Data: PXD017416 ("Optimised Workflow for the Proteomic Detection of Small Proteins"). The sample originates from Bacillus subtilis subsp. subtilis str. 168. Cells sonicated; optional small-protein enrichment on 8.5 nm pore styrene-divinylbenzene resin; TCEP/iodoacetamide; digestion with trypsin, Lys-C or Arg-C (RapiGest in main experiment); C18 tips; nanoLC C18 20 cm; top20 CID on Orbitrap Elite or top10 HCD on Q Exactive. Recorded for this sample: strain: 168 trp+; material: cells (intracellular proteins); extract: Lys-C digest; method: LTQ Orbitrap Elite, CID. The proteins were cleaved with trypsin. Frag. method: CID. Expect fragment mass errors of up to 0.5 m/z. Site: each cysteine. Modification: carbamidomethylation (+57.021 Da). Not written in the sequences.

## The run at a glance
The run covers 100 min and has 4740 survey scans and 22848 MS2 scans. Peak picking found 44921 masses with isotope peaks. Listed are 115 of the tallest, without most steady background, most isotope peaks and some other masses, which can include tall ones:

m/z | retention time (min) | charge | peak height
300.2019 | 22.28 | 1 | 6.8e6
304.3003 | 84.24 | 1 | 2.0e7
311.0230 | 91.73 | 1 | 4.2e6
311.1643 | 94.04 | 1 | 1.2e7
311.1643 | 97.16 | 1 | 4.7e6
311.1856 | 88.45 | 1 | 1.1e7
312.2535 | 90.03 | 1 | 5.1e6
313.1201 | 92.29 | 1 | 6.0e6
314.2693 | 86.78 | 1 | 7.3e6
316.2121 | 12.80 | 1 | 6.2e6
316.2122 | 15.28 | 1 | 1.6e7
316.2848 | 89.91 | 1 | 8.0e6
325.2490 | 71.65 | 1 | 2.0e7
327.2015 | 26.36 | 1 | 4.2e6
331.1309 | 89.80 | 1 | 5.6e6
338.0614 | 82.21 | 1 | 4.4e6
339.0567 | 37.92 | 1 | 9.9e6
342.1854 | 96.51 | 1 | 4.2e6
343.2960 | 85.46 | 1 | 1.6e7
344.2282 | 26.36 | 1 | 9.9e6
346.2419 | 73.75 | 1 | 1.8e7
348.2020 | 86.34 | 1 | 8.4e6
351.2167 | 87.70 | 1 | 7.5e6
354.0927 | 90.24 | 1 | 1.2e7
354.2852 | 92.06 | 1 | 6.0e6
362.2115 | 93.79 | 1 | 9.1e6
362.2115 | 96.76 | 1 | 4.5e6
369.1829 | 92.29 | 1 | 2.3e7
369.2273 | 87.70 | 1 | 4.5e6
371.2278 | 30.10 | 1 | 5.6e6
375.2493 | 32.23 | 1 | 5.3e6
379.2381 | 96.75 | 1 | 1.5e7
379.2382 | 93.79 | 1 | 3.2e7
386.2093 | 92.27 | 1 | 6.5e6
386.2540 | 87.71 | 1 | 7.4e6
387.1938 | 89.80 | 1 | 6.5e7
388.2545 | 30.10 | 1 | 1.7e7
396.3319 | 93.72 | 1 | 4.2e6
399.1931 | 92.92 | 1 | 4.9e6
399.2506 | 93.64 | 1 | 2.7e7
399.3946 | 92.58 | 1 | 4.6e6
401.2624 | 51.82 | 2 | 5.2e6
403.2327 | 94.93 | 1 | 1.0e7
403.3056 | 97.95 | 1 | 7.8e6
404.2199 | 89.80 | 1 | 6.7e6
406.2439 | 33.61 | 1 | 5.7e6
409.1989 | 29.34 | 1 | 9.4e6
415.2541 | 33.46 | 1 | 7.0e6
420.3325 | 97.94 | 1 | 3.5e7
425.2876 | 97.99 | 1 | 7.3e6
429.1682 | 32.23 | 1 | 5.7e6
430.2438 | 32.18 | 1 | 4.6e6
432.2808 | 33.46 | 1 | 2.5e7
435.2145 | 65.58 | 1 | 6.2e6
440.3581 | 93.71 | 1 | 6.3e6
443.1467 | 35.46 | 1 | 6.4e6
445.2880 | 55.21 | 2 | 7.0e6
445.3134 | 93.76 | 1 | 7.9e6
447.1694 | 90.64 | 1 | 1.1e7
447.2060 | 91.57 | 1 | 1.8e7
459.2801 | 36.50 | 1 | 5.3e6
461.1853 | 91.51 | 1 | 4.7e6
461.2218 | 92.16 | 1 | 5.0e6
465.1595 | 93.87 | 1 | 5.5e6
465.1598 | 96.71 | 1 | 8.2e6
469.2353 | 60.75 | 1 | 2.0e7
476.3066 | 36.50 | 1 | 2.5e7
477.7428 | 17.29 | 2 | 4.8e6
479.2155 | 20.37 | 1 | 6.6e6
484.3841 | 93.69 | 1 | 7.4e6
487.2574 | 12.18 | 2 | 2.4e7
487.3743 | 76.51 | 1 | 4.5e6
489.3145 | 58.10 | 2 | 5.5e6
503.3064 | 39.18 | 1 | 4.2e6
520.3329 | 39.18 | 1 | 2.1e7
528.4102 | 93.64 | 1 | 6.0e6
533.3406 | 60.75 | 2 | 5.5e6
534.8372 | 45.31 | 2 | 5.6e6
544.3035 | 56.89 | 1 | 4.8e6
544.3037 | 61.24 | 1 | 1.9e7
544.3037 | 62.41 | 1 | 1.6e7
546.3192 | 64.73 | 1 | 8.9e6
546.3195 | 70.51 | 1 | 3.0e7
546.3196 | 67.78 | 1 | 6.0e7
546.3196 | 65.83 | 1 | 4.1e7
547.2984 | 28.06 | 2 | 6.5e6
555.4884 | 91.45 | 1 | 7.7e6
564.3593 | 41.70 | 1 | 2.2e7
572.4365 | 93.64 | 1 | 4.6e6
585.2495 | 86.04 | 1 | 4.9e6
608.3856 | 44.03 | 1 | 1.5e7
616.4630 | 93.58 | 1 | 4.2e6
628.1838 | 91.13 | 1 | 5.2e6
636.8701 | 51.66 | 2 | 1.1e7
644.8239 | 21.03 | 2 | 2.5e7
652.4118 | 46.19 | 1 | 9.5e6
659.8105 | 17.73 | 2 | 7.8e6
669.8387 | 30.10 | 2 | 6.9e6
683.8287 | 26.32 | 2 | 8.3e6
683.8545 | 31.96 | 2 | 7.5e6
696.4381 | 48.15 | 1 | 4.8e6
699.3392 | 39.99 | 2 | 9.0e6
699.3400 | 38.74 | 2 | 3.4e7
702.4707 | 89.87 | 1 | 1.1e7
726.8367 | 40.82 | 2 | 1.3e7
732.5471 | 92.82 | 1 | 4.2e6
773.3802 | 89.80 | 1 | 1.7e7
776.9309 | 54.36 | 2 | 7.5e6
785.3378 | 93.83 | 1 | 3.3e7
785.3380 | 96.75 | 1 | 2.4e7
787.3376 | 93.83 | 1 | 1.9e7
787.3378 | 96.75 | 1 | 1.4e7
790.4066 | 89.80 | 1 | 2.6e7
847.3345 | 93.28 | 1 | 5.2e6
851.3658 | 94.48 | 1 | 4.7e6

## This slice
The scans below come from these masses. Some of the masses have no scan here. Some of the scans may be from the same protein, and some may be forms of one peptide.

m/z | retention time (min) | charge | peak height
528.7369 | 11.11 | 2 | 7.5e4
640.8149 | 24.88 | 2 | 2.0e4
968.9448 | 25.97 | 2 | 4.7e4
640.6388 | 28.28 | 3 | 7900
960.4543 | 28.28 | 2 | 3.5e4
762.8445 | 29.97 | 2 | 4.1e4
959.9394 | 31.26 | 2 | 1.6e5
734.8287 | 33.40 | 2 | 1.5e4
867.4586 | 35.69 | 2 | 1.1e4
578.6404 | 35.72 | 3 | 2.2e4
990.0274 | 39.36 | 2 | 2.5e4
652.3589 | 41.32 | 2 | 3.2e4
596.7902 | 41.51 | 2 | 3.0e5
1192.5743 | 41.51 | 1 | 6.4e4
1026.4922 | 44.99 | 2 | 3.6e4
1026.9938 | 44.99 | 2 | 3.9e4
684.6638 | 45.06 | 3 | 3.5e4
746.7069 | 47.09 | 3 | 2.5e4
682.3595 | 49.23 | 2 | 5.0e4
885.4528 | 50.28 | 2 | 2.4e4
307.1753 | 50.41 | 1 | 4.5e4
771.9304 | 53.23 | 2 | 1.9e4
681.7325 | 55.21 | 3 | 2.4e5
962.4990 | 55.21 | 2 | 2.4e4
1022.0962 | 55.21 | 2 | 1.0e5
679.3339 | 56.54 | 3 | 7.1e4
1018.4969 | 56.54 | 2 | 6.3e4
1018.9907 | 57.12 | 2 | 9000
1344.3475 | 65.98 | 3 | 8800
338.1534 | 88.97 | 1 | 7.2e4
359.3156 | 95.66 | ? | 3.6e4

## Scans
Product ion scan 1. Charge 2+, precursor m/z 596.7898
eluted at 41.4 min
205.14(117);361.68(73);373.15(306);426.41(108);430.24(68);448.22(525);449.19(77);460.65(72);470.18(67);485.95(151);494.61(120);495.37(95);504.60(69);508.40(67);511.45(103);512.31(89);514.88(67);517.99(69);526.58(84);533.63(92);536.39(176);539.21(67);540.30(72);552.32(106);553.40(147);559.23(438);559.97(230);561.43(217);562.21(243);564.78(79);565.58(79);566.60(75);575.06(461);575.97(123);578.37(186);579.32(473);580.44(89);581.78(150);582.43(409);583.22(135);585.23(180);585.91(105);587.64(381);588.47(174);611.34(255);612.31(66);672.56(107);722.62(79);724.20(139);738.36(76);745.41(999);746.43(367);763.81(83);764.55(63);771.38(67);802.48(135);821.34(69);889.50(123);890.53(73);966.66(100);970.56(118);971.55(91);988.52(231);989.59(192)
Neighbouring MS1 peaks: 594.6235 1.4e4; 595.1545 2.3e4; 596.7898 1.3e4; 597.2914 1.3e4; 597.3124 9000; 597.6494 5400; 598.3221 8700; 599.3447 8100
Annotation: 205.14 -> y2; 448.22 -> y5; 611.34 -> y6; 582.43 -> b5; 745.41 -> b6; 802.48 -> b7; 889.50 -> b8; 988.52 -> b9; 430.24 -> y5-18; 970.56 -> b9-18; 587.64 -> prec-18^2; 449.19 -> y5 iso1; 612.31 -> y6 iso1; 746.43 -> b6 iso1; 890.53 -> b8 iso1; 971.55 -> b9-18 iso1
Sequence: PLEELYGSVEG (prob. 99%)
Source protein: UPF0342 protein YheA (yheA, O07542)

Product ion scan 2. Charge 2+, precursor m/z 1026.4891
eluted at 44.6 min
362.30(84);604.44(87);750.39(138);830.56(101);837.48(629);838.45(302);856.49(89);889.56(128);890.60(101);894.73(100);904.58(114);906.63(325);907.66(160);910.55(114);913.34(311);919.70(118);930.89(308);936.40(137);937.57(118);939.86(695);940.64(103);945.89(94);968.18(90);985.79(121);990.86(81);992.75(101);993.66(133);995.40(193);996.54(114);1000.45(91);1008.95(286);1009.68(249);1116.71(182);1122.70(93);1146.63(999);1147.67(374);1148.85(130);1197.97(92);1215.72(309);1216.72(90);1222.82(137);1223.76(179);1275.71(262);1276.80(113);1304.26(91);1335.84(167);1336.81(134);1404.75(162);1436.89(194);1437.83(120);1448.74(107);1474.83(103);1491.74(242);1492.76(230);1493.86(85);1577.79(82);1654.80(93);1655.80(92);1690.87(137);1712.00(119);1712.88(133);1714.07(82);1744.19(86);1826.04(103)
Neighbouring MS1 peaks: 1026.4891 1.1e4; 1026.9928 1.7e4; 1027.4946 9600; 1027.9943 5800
Annotation: 362.30 -> y3; 604.44 -> y5; 993.66 -> y8; 1222.82 -> y10; 1335.84 -> y11; 1436.89 -> y12; 939.86 -> y16^2; 830.56 -> b8; 1448.74 -> b13; 1577.79 -> b14; 1690.87 -> b15; 1336.81 -> y11 iso1; 1437.83 -> y12 iso1
Sequence: SSPNTETLTQM[+15.9949]IEEISQK (prob. 99%)
Source protein: UPF0435 protein YfkK (yfkK, O35019)

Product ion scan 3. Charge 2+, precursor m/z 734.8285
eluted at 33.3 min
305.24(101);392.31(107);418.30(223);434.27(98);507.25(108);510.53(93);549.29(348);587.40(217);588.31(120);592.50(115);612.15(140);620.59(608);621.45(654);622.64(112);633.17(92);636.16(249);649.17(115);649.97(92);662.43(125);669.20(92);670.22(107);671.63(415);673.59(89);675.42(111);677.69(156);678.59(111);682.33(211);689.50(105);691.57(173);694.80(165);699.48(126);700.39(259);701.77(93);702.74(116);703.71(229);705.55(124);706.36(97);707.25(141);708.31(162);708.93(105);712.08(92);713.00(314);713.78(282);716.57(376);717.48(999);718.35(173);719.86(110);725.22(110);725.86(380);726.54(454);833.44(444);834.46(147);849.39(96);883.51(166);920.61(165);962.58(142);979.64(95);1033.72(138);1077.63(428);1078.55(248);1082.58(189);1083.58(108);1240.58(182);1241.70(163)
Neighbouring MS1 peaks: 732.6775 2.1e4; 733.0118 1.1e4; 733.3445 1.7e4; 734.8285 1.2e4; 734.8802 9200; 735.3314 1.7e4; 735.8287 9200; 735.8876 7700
Annotation: 305.24 -> y3; 434.27 -> y4; 549.29 -> y5; 833.44 -> y8; 962.58 -> y9; 1077.63 -> y10; 1240.58 -> y11; 392.31 -> b3; 507.25 -> b4; 636.16 -> b5; 849.39 -> b7; 920.61 -> b8; 620.59 -> y6 or y11^2; 725.86 -> prec-18^2; 834.46 -> y8 iso1; 1078.55 -> y10 iso1; 1241.70 -> y11 iso1
Sequence: N[+0.9840]LYDEVNADESAK (prob. 70%); alternatively another sequence or form (prob. 30%)
Source protein: UPF0342 protein YheA (yheA, O07542), if the peptide is right

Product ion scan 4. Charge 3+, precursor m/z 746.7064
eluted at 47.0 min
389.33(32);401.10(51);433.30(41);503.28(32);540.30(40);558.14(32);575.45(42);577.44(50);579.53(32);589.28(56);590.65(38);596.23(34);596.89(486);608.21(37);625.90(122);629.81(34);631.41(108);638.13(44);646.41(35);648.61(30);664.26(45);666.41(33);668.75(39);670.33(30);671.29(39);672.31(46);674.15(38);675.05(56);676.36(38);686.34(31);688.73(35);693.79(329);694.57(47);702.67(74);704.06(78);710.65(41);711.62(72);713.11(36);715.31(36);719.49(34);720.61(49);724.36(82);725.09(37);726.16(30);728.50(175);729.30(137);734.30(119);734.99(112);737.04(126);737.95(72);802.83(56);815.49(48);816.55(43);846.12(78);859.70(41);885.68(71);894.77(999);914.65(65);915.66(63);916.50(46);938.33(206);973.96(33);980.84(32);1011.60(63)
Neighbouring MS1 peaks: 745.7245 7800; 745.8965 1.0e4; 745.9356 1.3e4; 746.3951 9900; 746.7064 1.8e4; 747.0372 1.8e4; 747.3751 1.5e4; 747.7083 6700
Annotation: 503.28 -> y4; 894.77 -> y16^2; 596.89 -> y16^3; 938.33 -> y17^2; 625.90 -> y17^3
Sequence: ESFSPSEM[+15.9949]QAIAQELASLRK (prob. 90%)
Source protein: UPF0435 protein YfkK (yfkK, O35019)

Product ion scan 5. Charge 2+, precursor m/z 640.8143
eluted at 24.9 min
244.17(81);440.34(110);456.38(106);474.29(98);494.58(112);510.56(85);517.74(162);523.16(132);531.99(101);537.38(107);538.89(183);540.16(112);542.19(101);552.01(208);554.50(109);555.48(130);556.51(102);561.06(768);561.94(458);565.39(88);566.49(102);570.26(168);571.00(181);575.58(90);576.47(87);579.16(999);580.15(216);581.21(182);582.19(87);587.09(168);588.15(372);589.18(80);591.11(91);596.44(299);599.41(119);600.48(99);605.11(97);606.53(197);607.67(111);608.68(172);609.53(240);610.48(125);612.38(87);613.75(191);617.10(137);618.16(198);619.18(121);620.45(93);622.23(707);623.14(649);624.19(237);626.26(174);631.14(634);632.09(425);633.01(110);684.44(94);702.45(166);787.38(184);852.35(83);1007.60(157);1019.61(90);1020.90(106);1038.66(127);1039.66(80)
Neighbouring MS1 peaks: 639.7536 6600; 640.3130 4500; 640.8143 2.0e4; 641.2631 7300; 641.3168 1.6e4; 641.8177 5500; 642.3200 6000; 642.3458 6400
Annotation: nothing assigned
Sequence: no peptide assigned

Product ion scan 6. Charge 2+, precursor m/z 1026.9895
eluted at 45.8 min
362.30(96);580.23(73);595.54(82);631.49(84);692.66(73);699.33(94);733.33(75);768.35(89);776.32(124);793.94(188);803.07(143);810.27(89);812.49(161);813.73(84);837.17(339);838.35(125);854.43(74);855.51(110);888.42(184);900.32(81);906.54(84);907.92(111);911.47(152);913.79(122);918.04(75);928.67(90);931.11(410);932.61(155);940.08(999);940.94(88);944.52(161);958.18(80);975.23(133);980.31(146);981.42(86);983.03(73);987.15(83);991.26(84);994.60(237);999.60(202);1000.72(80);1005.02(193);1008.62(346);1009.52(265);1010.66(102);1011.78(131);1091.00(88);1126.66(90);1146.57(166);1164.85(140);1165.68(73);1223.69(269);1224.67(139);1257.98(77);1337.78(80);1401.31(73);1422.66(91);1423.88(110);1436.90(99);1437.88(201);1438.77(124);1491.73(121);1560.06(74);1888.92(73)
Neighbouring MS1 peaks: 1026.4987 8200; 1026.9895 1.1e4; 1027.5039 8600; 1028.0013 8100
Annotation: 362.30 -> y3; 733.33 -> y6; 1223.69 -> y10; 1437.88 -> y12; 940.08 -> y16^2; 931.11 -> y16-18^2; 699.33 -> b7-18; 812.49 -> b8-18; 1888.92 -> b17-18; 1224.67 -> y10 iso1; 1438.77 -> y12 iso1
Sequence: SSPNTETLTQ[+0.9840]M[+15.9949]IEEISQK (prob. 45%); alternatively SSPNTETLTQM[+15.9949]IEEISQ[+0.9840]K (prob. 10%); alternatively another sequence or form (prob. 45%)
Too few site-determining ions to place the modification firmly.
Source protein: UPF0435 protein YfkK (yfkK, O35019), if the peptide is right

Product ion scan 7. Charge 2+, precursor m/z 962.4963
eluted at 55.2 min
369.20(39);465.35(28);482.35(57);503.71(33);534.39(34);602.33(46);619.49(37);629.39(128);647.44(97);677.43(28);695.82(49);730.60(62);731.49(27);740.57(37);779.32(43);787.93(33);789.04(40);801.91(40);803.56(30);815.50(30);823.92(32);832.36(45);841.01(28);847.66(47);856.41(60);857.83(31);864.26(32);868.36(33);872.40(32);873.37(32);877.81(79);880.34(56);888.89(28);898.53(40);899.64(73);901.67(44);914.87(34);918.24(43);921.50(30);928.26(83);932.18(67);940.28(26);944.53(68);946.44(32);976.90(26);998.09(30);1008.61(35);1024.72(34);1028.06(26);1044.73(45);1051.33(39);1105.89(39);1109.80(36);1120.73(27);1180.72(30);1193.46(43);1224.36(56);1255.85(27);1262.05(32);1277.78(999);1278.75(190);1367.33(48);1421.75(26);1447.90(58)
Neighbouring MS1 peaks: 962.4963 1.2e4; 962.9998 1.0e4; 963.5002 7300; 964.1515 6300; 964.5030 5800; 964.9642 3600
Annotation: 730.60 -> y7; 1008.61 -> y9; 1109.80 -> y10; 1180.72 -> y11; 1277.78 -> y12; 1447.90 -> y14; 789.04 -> y15^2; 534.39 -> b5; 647.44 -> b6; 815.50 -> b8; 1421.75 -> b14; 629.39 -> b6-18; 898.53 -> b9-18; 619.49 -> a6; 731.49 -> y7 iso1; 1278.75 -> y12 iso1
Sequence: IFSEGLPATMFGVADIQK (prob. 99%)
Source protein: Uncharacterized protein YurT (yurT, O32161)

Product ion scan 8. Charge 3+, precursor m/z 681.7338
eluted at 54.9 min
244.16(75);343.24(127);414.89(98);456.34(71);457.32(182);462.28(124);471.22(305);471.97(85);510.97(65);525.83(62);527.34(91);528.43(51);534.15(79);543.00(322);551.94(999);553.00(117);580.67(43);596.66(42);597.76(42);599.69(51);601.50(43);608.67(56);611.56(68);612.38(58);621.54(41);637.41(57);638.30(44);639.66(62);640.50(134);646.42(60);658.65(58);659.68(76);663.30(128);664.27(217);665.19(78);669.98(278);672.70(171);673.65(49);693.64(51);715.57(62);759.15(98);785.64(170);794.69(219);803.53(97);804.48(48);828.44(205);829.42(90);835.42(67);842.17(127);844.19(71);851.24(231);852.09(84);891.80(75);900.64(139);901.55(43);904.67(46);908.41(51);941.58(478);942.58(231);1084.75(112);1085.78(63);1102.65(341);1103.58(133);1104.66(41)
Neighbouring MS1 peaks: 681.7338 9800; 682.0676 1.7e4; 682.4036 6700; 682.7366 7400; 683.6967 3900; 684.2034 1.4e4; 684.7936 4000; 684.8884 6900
Annotation: 244.16 -> y2; 343.24 -> y3; 456.34 -> y4; 527.34 -> y5; 640.50 -> y6; 803.53 -> y7; 904.67 -> y8; 1102.65 -> y10; 551.94 -> y10^2; 828.44 -> b8; 414.89 -> b8^2; 941.58 -> b9; 471.22 -> b9^2; 759.15 -> b14^2; 794.69 -> b15^2; 851.24 -> b16^2; 900.64 -> b17^2; 543.00 -> y10-18^2; 462.28 -> b9-18^2; 842.17 -> b16-18^2; 804.48 -> y7 iso1; 829.42 -> b8 iso1; 942.58 -> b9 iso1; 1103.58 -> y10 iso1
Sequence: DIGRSVSLLPTTYIAIVPK (prob. 99%)
Source protein: Lactate utilization protein C (lutC, O32259)

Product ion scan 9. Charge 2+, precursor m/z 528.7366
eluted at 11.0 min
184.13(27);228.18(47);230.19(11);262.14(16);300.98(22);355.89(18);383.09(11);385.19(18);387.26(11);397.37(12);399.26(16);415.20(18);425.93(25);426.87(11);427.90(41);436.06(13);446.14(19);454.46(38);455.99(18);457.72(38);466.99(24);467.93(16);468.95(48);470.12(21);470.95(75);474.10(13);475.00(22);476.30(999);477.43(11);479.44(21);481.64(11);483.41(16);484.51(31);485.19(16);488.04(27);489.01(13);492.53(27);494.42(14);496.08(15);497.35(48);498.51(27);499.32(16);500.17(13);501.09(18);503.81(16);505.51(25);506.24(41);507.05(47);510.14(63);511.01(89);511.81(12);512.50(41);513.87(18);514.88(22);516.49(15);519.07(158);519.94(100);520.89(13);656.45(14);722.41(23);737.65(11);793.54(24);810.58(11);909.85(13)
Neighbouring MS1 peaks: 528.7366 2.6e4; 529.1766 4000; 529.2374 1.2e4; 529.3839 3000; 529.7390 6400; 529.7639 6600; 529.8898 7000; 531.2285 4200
Annotation: nothing assigned
Sequence: not identified

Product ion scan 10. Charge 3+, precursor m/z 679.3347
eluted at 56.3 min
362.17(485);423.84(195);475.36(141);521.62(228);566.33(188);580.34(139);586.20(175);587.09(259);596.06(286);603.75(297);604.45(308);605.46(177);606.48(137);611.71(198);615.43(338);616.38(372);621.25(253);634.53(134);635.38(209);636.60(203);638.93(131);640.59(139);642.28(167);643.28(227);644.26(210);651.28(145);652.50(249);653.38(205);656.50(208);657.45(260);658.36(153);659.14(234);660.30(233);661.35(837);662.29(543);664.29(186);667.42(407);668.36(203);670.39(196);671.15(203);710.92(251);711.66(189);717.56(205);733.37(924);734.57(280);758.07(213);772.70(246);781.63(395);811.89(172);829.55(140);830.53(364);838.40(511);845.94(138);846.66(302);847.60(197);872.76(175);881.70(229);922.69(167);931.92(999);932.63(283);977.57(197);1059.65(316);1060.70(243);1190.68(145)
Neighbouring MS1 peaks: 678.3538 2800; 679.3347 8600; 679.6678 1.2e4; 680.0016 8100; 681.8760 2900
Against scan 2, this peptide measures about 15.98 Da lighter. The peaks in common include scan 2's b8, y3 and y5. Shifted by that mass, divided by the ion's charge: that scan's y8 to 977.57, y16^2 to 931.92.
Annotation: 362.17 -> y3; 475.36 -> y4; 604.45 -> y5; 733.37 -> y6; 846.66 -> y7; 977.57 -> y8; 710.92 -> y12^2; 931.92 -> y16^2; 616.38 -> b6; 830.53 -> b8; 1059.65 -> b10; 1190.68 -> b11; 596.06 -> b11^2; 652.50 -> b12^2; 781.63 -> b14^2; 838.40 -> b15^2; 881.70 -> b16^2; 772.70 -> b14-18^2; 872.76 -> b16-18^2; 734.57 -> y6 iso1; 847.60 -> y7 iso1; 1060.70 -> b10 iso1
Sequence: SSPNTETLTQMIEEISQK (prob. 99%)
Source protein: UPF0435 protein YfkK (yfkK, O35019)

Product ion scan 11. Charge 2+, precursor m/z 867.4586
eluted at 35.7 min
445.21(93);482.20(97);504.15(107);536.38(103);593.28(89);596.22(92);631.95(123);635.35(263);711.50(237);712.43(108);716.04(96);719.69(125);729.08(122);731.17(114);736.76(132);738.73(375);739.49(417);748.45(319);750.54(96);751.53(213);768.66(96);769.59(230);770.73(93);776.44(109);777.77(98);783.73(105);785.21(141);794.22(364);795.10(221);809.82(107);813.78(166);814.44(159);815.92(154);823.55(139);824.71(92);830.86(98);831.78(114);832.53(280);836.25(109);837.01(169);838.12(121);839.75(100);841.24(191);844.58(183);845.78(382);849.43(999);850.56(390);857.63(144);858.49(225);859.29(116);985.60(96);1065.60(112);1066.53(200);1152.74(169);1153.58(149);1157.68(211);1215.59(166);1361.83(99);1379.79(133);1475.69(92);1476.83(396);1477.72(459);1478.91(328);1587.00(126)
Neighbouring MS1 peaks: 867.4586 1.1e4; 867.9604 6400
Annotation: 635.35 -> y5; 850.56 -> y7; 1065.60 -> y9; 1152.74 -> y10; 1379.79 -> y12; 1476.83 -> y13; 738.73 -> y13^2; 985.60 -> b9; 832.53 -> y7-18; 1361.83 -> b12 or y12-18; 858.49 -> prec-18^2; 1153.58 -> y10 iso1
Sequence: KQ[+0.9840]PVQSNTTNFDILK (prob. 55%); alternatively KQPVQ[+0.9840]SNTTNFDILK (prob. 20%); alternatively KQPVQSN[+0.9840]TTNFDILK (prob. 20%)
Too few site-determining ions to place the modification firmly.
Source protein: Cell cycle protein GpsB (gpsB, P0CI74)

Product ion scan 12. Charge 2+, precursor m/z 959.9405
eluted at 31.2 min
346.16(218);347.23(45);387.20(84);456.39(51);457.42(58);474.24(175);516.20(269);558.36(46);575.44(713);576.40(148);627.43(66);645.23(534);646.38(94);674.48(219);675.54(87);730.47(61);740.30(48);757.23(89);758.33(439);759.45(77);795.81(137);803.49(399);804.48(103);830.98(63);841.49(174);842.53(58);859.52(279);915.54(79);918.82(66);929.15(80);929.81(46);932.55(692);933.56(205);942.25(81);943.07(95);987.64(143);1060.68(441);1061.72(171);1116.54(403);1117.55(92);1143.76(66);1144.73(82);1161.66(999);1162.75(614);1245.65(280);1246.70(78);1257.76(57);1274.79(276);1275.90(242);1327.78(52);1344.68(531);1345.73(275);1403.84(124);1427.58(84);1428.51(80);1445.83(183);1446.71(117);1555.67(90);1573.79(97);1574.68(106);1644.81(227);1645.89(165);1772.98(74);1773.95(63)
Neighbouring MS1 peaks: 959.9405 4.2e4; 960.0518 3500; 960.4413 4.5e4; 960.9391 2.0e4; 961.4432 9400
Annotation: 346.16 -> y3; 474.24 -> y4; 575.44 -> y5; 674.48 -> y6; 803.49 -> y7; 932.55 -> y8; 1060.68 -> y9; 1161.66 -> y10; 1274.79 -> y11; 1403.84 -> y12; 795.81 -> y14^2; 830.98 -> y15^2; 387.20 -> b4; 516.20 -> b5; 645.23 -> b6; 758.33 -> b7; 859.52 -> b8; 987.64 -> b9; 1116.54 -> b10; 1245.65 -> b11; 1344.68 -> b12; 1445.83 -> b13; 1573.79 -> b14; 1644.81 -> b15; 1772.98 -> b16; 456.39 -> y4-18; 457.42 -> y4-17; 558.36 -> y5-17; 915.54 -> y8-17; 1143.76 -> y10-18; 1144.73 -> y10-17; 1257.76 -> y11-17; 627.43 -> b6-18; 740.30 -> b7-18; 841.49 -> b8-18; 1327.78 -> b12-17; 1427.58 -> b13-18; 1555.67 -> b14-18; 730.47 -> a7; 576.40 -> y5 iso1; 646.38 -> b6 iso1; 675.54 -> y6 iso1; 759.45 -> b7 iso1; 804.48 -> y7 iso1; 933.56 -> y8 iso1; 1061.72 -> y9 iso1; 1117.55 -> b10 iso1; 1162.75 -> y10 iso1; 1246.70 -> b11 iso1; 1275.90 -> y11 iso1; 1345.73 -> b12 iso1; 1428.51 -> b13-18 iso1; 1446.71 -> b13 iso1; 1574.68 -> b14 iso1; 1645.89 -> b15 iso1; 1773.95 -> b16 iso1
Sequence: [-17.0265]-QM[+15.9949]AGEEITQEEVTQAQK (prob. 99%)
Source protein: UPF0342 protein YheA (yheA, O07542)

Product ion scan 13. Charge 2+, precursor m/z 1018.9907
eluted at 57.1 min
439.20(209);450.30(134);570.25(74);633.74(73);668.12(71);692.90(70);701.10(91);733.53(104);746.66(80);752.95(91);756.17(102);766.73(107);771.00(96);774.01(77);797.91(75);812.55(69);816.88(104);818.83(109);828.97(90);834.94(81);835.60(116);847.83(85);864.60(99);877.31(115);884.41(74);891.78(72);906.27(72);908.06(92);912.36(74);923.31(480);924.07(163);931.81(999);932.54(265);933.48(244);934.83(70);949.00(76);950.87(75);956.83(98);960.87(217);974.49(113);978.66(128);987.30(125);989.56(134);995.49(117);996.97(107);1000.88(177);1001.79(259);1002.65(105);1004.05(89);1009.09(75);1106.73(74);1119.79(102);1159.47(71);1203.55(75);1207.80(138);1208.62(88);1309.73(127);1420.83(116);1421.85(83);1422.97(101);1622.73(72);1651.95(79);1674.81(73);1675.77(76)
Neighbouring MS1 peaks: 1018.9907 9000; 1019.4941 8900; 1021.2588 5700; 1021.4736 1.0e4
Annotation: 847.83 -> y7; 978.66 -> y8; 1106.73 -> y9; 1207.80 -> y10; 1651.95 -> y14; 931.81 -> b9; 1674.81 -> b15; 923.31 -> y16-18^2; 812.55 -> b8-18; 1208.62 -> y10 iso1; 1675.77 -> b15 iso1
Sequence: SSPNTETLTQMIEEISQ[+0.9840]K (prob. 25%); alternatively another sequence or form (prob. 75%)
Source protein: UPF0435 protein YfkK (yfkK, O35019), if the peptide is right

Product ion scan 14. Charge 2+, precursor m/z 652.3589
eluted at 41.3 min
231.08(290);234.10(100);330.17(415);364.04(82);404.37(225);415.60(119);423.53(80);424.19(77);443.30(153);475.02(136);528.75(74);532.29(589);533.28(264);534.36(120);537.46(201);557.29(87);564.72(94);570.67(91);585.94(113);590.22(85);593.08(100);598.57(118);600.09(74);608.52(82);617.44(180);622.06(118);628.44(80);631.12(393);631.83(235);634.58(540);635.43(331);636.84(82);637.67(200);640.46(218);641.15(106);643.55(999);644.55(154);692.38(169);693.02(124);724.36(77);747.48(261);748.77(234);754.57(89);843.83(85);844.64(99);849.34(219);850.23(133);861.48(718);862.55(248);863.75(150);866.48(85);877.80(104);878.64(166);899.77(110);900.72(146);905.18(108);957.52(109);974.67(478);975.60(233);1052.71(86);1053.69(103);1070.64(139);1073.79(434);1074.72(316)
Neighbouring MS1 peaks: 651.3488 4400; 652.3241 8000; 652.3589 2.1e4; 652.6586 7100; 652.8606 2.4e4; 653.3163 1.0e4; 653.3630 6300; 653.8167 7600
Annotation: 234.10 -> y2; 404.37 -> y4; 533.28 -> y5; 747.48 -> y7; 861.48 -> y8; 974.67 -> y9; 1073.79 -> y10; 537.46 -> y10^2; 231.08 -> b2; 330.17 -> b3; 443.30 -> b4; 557.29 -> b5; 957.52 -> b9; 1070.64 -> b10; 628.44 -> y6-18; 643.55 -> prec-18^2; 534.36 -> y5 iso1; 862.55 -> y8 iso1; 975.60 -> y9 iso1; 1074.72 -> y10 iso1
Sequence: TEVLNTLEGLSK (prob. 99%)
Source protein: High-affinity zinc uptake system protein ZnuA (znuA, O34966)

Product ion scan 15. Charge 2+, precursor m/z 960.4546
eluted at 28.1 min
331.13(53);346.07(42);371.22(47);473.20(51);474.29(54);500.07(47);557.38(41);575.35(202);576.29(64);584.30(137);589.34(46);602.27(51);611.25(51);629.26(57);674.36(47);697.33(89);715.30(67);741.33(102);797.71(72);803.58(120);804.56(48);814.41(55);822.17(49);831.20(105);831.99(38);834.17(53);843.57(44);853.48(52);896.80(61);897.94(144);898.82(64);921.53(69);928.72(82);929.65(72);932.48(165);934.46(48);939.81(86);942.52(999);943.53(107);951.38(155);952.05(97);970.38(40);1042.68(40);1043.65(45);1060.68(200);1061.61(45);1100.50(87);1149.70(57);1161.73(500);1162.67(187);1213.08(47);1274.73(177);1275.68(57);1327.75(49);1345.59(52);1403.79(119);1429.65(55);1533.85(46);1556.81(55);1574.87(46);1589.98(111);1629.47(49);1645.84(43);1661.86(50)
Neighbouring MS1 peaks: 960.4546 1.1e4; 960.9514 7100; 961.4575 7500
Against scan 12, the neutral mass is about 1.03 Da heavier. Recurring here: that scan's y6, y7, y8, y9, y10, y11, y12 and y15^2.
Annotation: 474.29 -> y4; 575.35 -> y5; 674.36 -> y6; 803.58 -> y7; 932.48 -> y8; 1060.68 -> y9; 1161.73 -> y10; 1274.73 -> y11; 1403.79 -> y12; 1589.98 -> y14; 831.20 -> y15^2; 331.13 -> b3; 1345.59 -> b12; 1574.87 -> b14; 1645.84 -> b15; 557.38 -> y5-18; 1042.68 -> y9-18; 1043.65 -> y9-17; 371.22 -> b4-17; 629.26 -> b6-17; 741.33 -> b7-18; 843.57 -> b8-17; 1100.50 -> b10-17; 1327.75 -> b12-18; 1429.65 -> b13-17; 1556.81 -> b14-18; 951.38 -> prec-18^2; 576.29 -> y5 iso1; 804.56 -> y7 iso1; 1061.61 -> y9 iso1; 1162.67 -> y10 iso1; 1275.68 -> y11 iso1
Sequence: QMAGEEITQEEVTQAQK (prob. 99%)
Source protein: UPF0342 protein YheA (yheA, O07542)

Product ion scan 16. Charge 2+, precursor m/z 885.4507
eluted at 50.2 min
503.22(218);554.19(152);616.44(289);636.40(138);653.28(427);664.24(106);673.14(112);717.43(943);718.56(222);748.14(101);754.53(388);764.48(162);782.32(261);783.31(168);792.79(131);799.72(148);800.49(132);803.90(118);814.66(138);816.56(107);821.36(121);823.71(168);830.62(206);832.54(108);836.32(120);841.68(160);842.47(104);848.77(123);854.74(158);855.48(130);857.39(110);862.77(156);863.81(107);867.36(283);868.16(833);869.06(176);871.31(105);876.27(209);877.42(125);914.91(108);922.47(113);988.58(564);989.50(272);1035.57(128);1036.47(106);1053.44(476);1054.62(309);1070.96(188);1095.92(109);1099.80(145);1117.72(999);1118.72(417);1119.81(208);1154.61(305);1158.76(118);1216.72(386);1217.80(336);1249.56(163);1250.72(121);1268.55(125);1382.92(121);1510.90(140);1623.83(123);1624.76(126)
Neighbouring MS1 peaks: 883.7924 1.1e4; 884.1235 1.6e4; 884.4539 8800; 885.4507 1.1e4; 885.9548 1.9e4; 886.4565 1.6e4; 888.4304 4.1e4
Annotation: 503.22 -> y4; 616.44 -> y5; 717.43 -> y6; 830.62 -> y7; 988.58 -> y9; 1117.72 -> y10; 1216.72 -> y11; 673.14 -> y12^2; 754.53 -> y13^2; 554.19 -> b4; 653.28 -> b5; 782.32 -> b6; 1053.44 -> b9; 1154.61 -> b10; 1510.90 -> b13; 1623.83 -> b14; 636.40 -> b5-17; 764.48 -> b6-18; 922.47 -> b8-18; 1035.57 -> b9-18; 1249.56 -> b11-18; 876.27 -> prec-18^2; 718.56 -> y6 iso1; 783.31 -> b6 iso1; 989.50 -> y9 iso1; 1054.62 -> b9 iso1; 1118.72 -> y10 iso1; 1217.80 -> y11 iso1; 1250.72 -> b11-18 iso1; 1624.76 -> b14 iso1
Sequence: DFYQVETGITLNEIK (prob. 99%)
Source protein: 2-isopropylmalate synthase (leuA, P94565)

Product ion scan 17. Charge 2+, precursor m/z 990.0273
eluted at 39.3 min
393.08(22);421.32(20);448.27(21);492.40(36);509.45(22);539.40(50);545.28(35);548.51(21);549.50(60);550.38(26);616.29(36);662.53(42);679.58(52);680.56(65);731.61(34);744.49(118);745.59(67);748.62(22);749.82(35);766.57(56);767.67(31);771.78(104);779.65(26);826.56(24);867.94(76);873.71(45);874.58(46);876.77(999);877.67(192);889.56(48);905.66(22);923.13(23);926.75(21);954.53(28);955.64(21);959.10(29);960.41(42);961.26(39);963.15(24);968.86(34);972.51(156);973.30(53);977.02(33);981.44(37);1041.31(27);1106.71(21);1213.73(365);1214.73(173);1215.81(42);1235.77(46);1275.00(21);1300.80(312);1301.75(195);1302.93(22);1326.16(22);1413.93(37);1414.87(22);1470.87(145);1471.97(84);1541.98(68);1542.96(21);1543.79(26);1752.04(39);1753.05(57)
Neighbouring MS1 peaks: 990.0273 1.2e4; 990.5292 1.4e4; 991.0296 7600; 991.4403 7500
Annotation: 744.49 -> y8; 873.71 -> y9; 1213.73 -> y12; 1300.80 -> y13; 1413.93 -> y14; 1470.87 -> y15; 1541.98 -> y16; 771.78 -> y16^2; 1752.04 -> y18; 876.77 -> y18^2; 509.45 -> b5; 679.58 -> b7; 766.57 -> b8; 1106.71 -> b11; 1235.77 -> b12; 421.32 -> b4-17; 492.40 -> b5-17; 548.51 -> b6-18; 549.50 -> b6-17; 662.53 -> b7-17; 748.62 -> b8-18; 550.38 -> b6-17 iso1; 745.59 -> y8 iso1; 767.67 -> b8 iso1; 1214.73 -> y12 iso1; 1301.75 -> y13 iso1; 1414.87 -> y14 iso1; 1471.97 -> y15 iso1; 1542.96 -> y16 iso1
Sequence: QVPIAGLSPDQEPSAASLAK (prob. 90%)
Source protein: High-affinity zinc uptake system protein ZnuA (znuA, O34966)

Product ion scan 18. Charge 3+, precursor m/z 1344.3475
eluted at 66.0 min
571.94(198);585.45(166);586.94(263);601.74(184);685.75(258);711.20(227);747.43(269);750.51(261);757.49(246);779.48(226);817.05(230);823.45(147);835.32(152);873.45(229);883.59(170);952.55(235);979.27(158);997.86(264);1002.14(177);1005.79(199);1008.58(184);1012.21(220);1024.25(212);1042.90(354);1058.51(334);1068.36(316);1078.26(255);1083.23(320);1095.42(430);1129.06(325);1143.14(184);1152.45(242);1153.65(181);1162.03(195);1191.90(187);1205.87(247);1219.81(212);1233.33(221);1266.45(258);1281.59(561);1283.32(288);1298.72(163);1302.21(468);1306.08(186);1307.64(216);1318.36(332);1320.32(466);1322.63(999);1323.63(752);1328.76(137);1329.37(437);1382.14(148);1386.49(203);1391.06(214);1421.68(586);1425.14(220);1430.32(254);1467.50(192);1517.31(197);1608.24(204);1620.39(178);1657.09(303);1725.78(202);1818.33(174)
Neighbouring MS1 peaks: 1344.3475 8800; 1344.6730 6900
Annotation: nothing assigned
Sequence: unidentified

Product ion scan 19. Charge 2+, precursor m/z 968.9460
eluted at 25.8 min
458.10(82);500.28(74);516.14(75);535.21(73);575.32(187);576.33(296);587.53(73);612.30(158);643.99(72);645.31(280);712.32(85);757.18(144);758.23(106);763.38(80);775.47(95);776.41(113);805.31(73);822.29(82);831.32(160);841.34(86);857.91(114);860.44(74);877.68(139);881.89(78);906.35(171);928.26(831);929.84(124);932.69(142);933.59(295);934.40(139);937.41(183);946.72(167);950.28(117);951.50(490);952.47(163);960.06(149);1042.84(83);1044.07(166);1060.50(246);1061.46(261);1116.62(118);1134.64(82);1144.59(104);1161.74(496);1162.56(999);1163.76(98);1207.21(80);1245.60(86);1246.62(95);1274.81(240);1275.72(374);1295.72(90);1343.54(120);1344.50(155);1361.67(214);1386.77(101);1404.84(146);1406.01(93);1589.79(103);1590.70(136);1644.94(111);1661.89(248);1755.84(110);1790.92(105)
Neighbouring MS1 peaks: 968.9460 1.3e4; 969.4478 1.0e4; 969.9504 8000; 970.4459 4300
Annotation: 576.33 -> y5; 933.59 -> y8; 1061.46 -> y9; 1162.56 -> y10; 1275.72 -> y11; 1404.84 -> y12; 775.47 -> b7; 1361.67 -> b12; 1790.92 -> b16; 1144.59 -> y10-18; 1386.77 -> y12-18; 516.14 -> b5-17; 645.31 -> b6-17; 1116.62 -> b10-17; 1245.60 -> b11-17; 1343.54 -> b12-18; 1344.50 -> b12-17; 1590.70 -> b14 or y14; 1661.89 -> y15 or b15; 960.06 -> prec-18^2; 934.40 -> y8 iso1; 1406.01 -> y12 iso1
Sequence: QM[+15.9949]AGEEITQEEVTQAQ[+0.9840]K (prob. 50%); alternatively QM[+15.9949]AGEEITQEEVTQ[+0.9840]AQK (prob. 40%)
Too few site-determining ions to place the modification firmly.
Source protein: UPF0342 protein YheA (yheA, O07542)

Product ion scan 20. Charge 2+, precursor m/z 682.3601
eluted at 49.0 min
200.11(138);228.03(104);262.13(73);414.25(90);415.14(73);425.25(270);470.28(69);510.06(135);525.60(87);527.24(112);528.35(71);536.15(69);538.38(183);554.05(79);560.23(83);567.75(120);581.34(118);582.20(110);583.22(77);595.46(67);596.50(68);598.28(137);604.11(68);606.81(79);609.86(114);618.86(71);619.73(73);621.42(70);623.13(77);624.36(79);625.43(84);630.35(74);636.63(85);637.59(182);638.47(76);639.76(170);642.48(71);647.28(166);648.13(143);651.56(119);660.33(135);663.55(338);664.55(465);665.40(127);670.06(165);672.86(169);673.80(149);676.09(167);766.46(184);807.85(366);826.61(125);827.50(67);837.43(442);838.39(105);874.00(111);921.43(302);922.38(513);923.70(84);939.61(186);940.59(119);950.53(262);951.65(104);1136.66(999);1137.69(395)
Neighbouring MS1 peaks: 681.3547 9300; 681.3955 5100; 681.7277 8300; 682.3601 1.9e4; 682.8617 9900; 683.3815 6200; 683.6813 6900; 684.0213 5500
Annotation: 262.13 -> y2; 425.25 -> y3; 538.38 -> y4; 766.46 -> y6; 837.43 -> y7; 950.53 -> y8; 1136.66 -> y10; 625.43 -> y11^2; 414.25 -> b4; 527.24 -> b5; 598.28 -> b6; 826.61 -> b8; 939.61 -> b9; 581.34 -> b6-17; 200.11 -> a2; 827.50 -> b8 iso1; 838.39 -> y7 iso1; 940.59 -> b9 iso1; 951.65 -> y8 iso1; 1137.69 -> y10 iso1
Sequence: NIGELAEVLYDK (prob. 99%)
Source protein: Polyketide biosynthesis acyl-carrier-protein AcpK (acpK, Q7PC63)

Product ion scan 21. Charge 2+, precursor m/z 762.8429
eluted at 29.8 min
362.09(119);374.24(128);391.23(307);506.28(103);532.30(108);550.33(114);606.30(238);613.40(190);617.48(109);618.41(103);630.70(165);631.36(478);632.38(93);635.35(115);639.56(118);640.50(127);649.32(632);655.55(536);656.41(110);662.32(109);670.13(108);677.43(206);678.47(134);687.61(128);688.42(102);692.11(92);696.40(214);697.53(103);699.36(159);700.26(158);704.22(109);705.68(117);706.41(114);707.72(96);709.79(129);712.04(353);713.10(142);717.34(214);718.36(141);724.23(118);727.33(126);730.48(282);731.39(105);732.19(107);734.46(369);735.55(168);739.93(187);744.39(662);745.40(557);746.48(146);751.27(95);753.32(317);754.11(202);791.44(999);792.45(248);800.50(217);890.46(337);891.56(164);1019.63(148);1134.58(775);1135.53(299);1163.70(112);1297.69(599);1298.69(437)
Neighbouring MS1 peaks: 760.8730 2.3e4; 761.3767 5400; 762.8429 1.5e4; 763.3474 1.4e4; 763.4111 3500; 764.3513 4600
Annotation: nothing assigned
Sequence: no reliable match

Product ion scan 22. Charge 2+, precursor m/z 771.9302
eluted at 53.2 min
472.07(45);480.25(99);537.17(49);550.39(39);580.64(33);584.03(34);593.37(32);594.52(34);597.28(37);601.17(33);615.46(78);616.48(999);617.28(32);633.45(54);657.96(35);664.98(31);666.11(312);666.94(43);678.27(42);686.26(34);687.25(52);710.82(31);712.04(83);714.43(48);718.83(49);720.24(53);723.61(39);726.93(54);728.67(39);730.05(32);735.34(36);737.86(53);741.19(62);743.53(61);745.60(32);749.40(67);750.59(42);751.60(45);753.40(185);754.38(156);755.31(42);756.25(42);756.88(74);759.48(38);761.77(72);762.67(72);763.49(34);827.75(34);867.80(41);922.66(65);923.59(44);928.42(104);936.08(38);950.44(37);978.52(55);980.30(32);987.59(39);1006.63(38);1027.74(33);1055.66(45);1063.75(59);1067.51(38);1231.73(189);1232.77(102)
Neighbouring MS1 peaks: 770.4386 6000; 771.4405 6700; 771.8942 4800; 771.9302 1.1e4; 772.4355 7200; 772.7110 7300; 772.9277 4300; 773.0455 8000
Annotation: 537.17 -> y4; 616.48 -> y11^2; 666.11 -> y12^2; 1006.63 -> b10; 1231.73 -> y11 or b12-18
Sequence: LVVPGVEQALDQFK (prob. 85%); alternatively another sequence or form (prob. 15%)
Source protein: Small, acid-soluble spore protein D (sspD, P04833)

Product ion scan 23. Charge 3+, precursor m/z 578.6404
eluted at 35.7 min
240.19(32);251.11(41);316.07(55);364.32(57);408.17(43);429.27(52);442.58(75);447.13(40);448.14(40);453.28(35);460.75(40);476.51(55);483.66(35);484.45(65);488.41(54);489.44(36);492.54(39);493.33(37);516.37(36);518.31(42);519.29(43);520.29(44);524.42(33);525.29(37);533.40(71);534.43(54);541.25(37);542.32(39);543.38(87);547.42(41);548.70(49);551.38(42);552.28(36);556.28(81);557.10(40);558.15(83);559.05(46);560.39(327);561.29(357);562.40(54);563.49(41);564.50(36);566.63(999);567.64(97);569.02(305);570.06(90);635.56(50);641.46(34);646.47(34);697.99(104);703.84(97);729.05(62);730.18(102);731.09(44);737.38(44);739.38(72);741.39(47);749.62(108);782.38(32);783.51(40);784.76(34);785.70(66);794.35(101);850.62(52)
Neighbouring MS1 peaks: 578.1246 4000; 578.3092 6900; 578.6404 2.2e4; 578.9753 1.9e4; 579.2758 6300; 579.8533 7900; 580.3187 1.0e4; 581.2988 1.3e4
Annotation: 488.41 -> y4; 749.62 -> y6; 453.28 -> b4; 783.51 -> b7; 794.35 -> b14^2 or y14-18^2
Sequence: KQPVQSN[+0.9840]TTNFDILK (prob. 50%); alternatively KQPVQ[+0.9840]SNTTNFDILK (prob. 45%)
Too few site-determining ions to place the modification firmly.
Source protein: Cell cycle protein GpsB (gpsB, P0CI74)

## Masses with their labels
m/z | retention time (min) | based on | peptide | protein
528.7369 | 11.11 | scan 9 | not assigned | -
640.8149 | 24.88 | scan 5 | not assigned | -
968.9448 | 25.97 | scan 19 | QM[+15.9949]AGEEITQEEVTQAQ[+0.9840]K (site uncertain) | yheA
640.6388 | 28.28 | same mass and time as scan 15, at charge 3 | QMAGEEITQEEVTQAQK | yheA
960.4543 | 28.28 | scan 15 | QMAGEEITQEEVTQAQK | yheA
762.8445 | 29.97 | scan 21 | not assigned | -
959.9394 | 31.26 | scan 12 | [-17.0265]-QM[+15.9949]AGEEITQEEVTQAQK | yheA
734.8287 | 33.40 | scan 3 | N[+0.9840]LYDEVNADESAK (uncertain) | yheA, if the peptide is right
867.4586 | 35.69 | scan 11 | KQ[+0.9840]PVQSNTTNFDILK (site uncertain) | gpsB
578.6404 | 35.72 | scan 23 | KQPVQSN[+0.9840]TTNFDILK (site uncertain) | gpsB
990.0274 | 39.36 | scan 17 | QVPIAGLSPDQEPSAASLAK | znuA
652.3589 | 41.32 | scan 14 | TEVLNTLEGLSK | znuA
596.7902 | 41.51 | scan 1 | PLEELYGSVEG | yheA
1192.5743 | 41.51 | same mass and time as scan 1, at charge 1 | PLEELYGSVEG | yheA
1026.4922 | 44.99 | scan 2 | SSPNTETLTQM[+15.9949]IEEISQK | yfkK
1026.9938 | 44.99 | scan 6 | SSPNTETLTQ[+0.9840]M[+15.9949]IEEISQK (only a guess) | yfkK, if the peptide is right
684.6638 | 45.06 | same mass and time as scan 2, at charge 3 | SSPNTETLTQM[+15.9949]IEEISQK | yfkK
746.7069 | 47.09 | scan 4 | ESFSPSEM[+15.9949]QAIAQELASLRK | yfkK
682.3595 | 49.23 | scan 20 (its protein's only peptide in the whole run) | NIGELAEVLYDK | acpK (rests on one peptide)
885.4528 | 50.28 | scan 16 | DFYQVETGITLNEIK | leuA
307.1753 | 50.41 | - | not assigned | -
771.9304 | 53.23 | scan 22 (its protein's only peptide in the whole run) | LVVPGVEQALDQFK | sspD (rests on one peptide)
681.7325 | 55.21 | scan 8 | DIGRSVSLLPTTYIAIVPK | lutC
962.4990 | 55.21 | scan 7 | IFSEGLPATMFGVADIQK | yurT
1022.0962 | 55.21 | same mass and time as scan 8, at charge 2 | DIGRSVSLLPTTYIAIVPK | lutC
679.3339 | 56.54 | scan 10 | SSPNTETLTQMIEEISQK | yfkK
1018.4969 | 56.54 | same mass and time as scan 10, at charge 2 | SSPNTETLTQMIEEISQK | yfkK
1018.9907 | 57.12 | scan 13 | SSPNTETLTQMIEEISQ[+0.9840]K (only a guess) | yfkK, if the peptide is right
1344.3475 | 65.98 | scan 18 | not assigned | -
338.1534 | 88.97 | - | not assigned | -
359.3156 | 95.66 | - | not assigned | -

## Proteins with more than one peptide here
- Scans 1, 12, 15 and 19: 2 peptides of UPF0342 protein YheA (yheA, O07542). These scans cover residues 56-72 and 107-117 of its 117 residues. Scan 3 may belong here too.
- Scans 2, 4 and 10: 2 peptides of UPF0435 protein YfkK (yfkK, O35019). These scans cover residues 2-19 and 52-71 of its 71 residues. Scans 6 and 13 may belong here too.
- Scans 14 and 17: 2 peptides of High-affinity zinc uptake system protein ZnuA (znuA, O34966). These scans cover residues 226-245 and 280-291 of its 319 residues.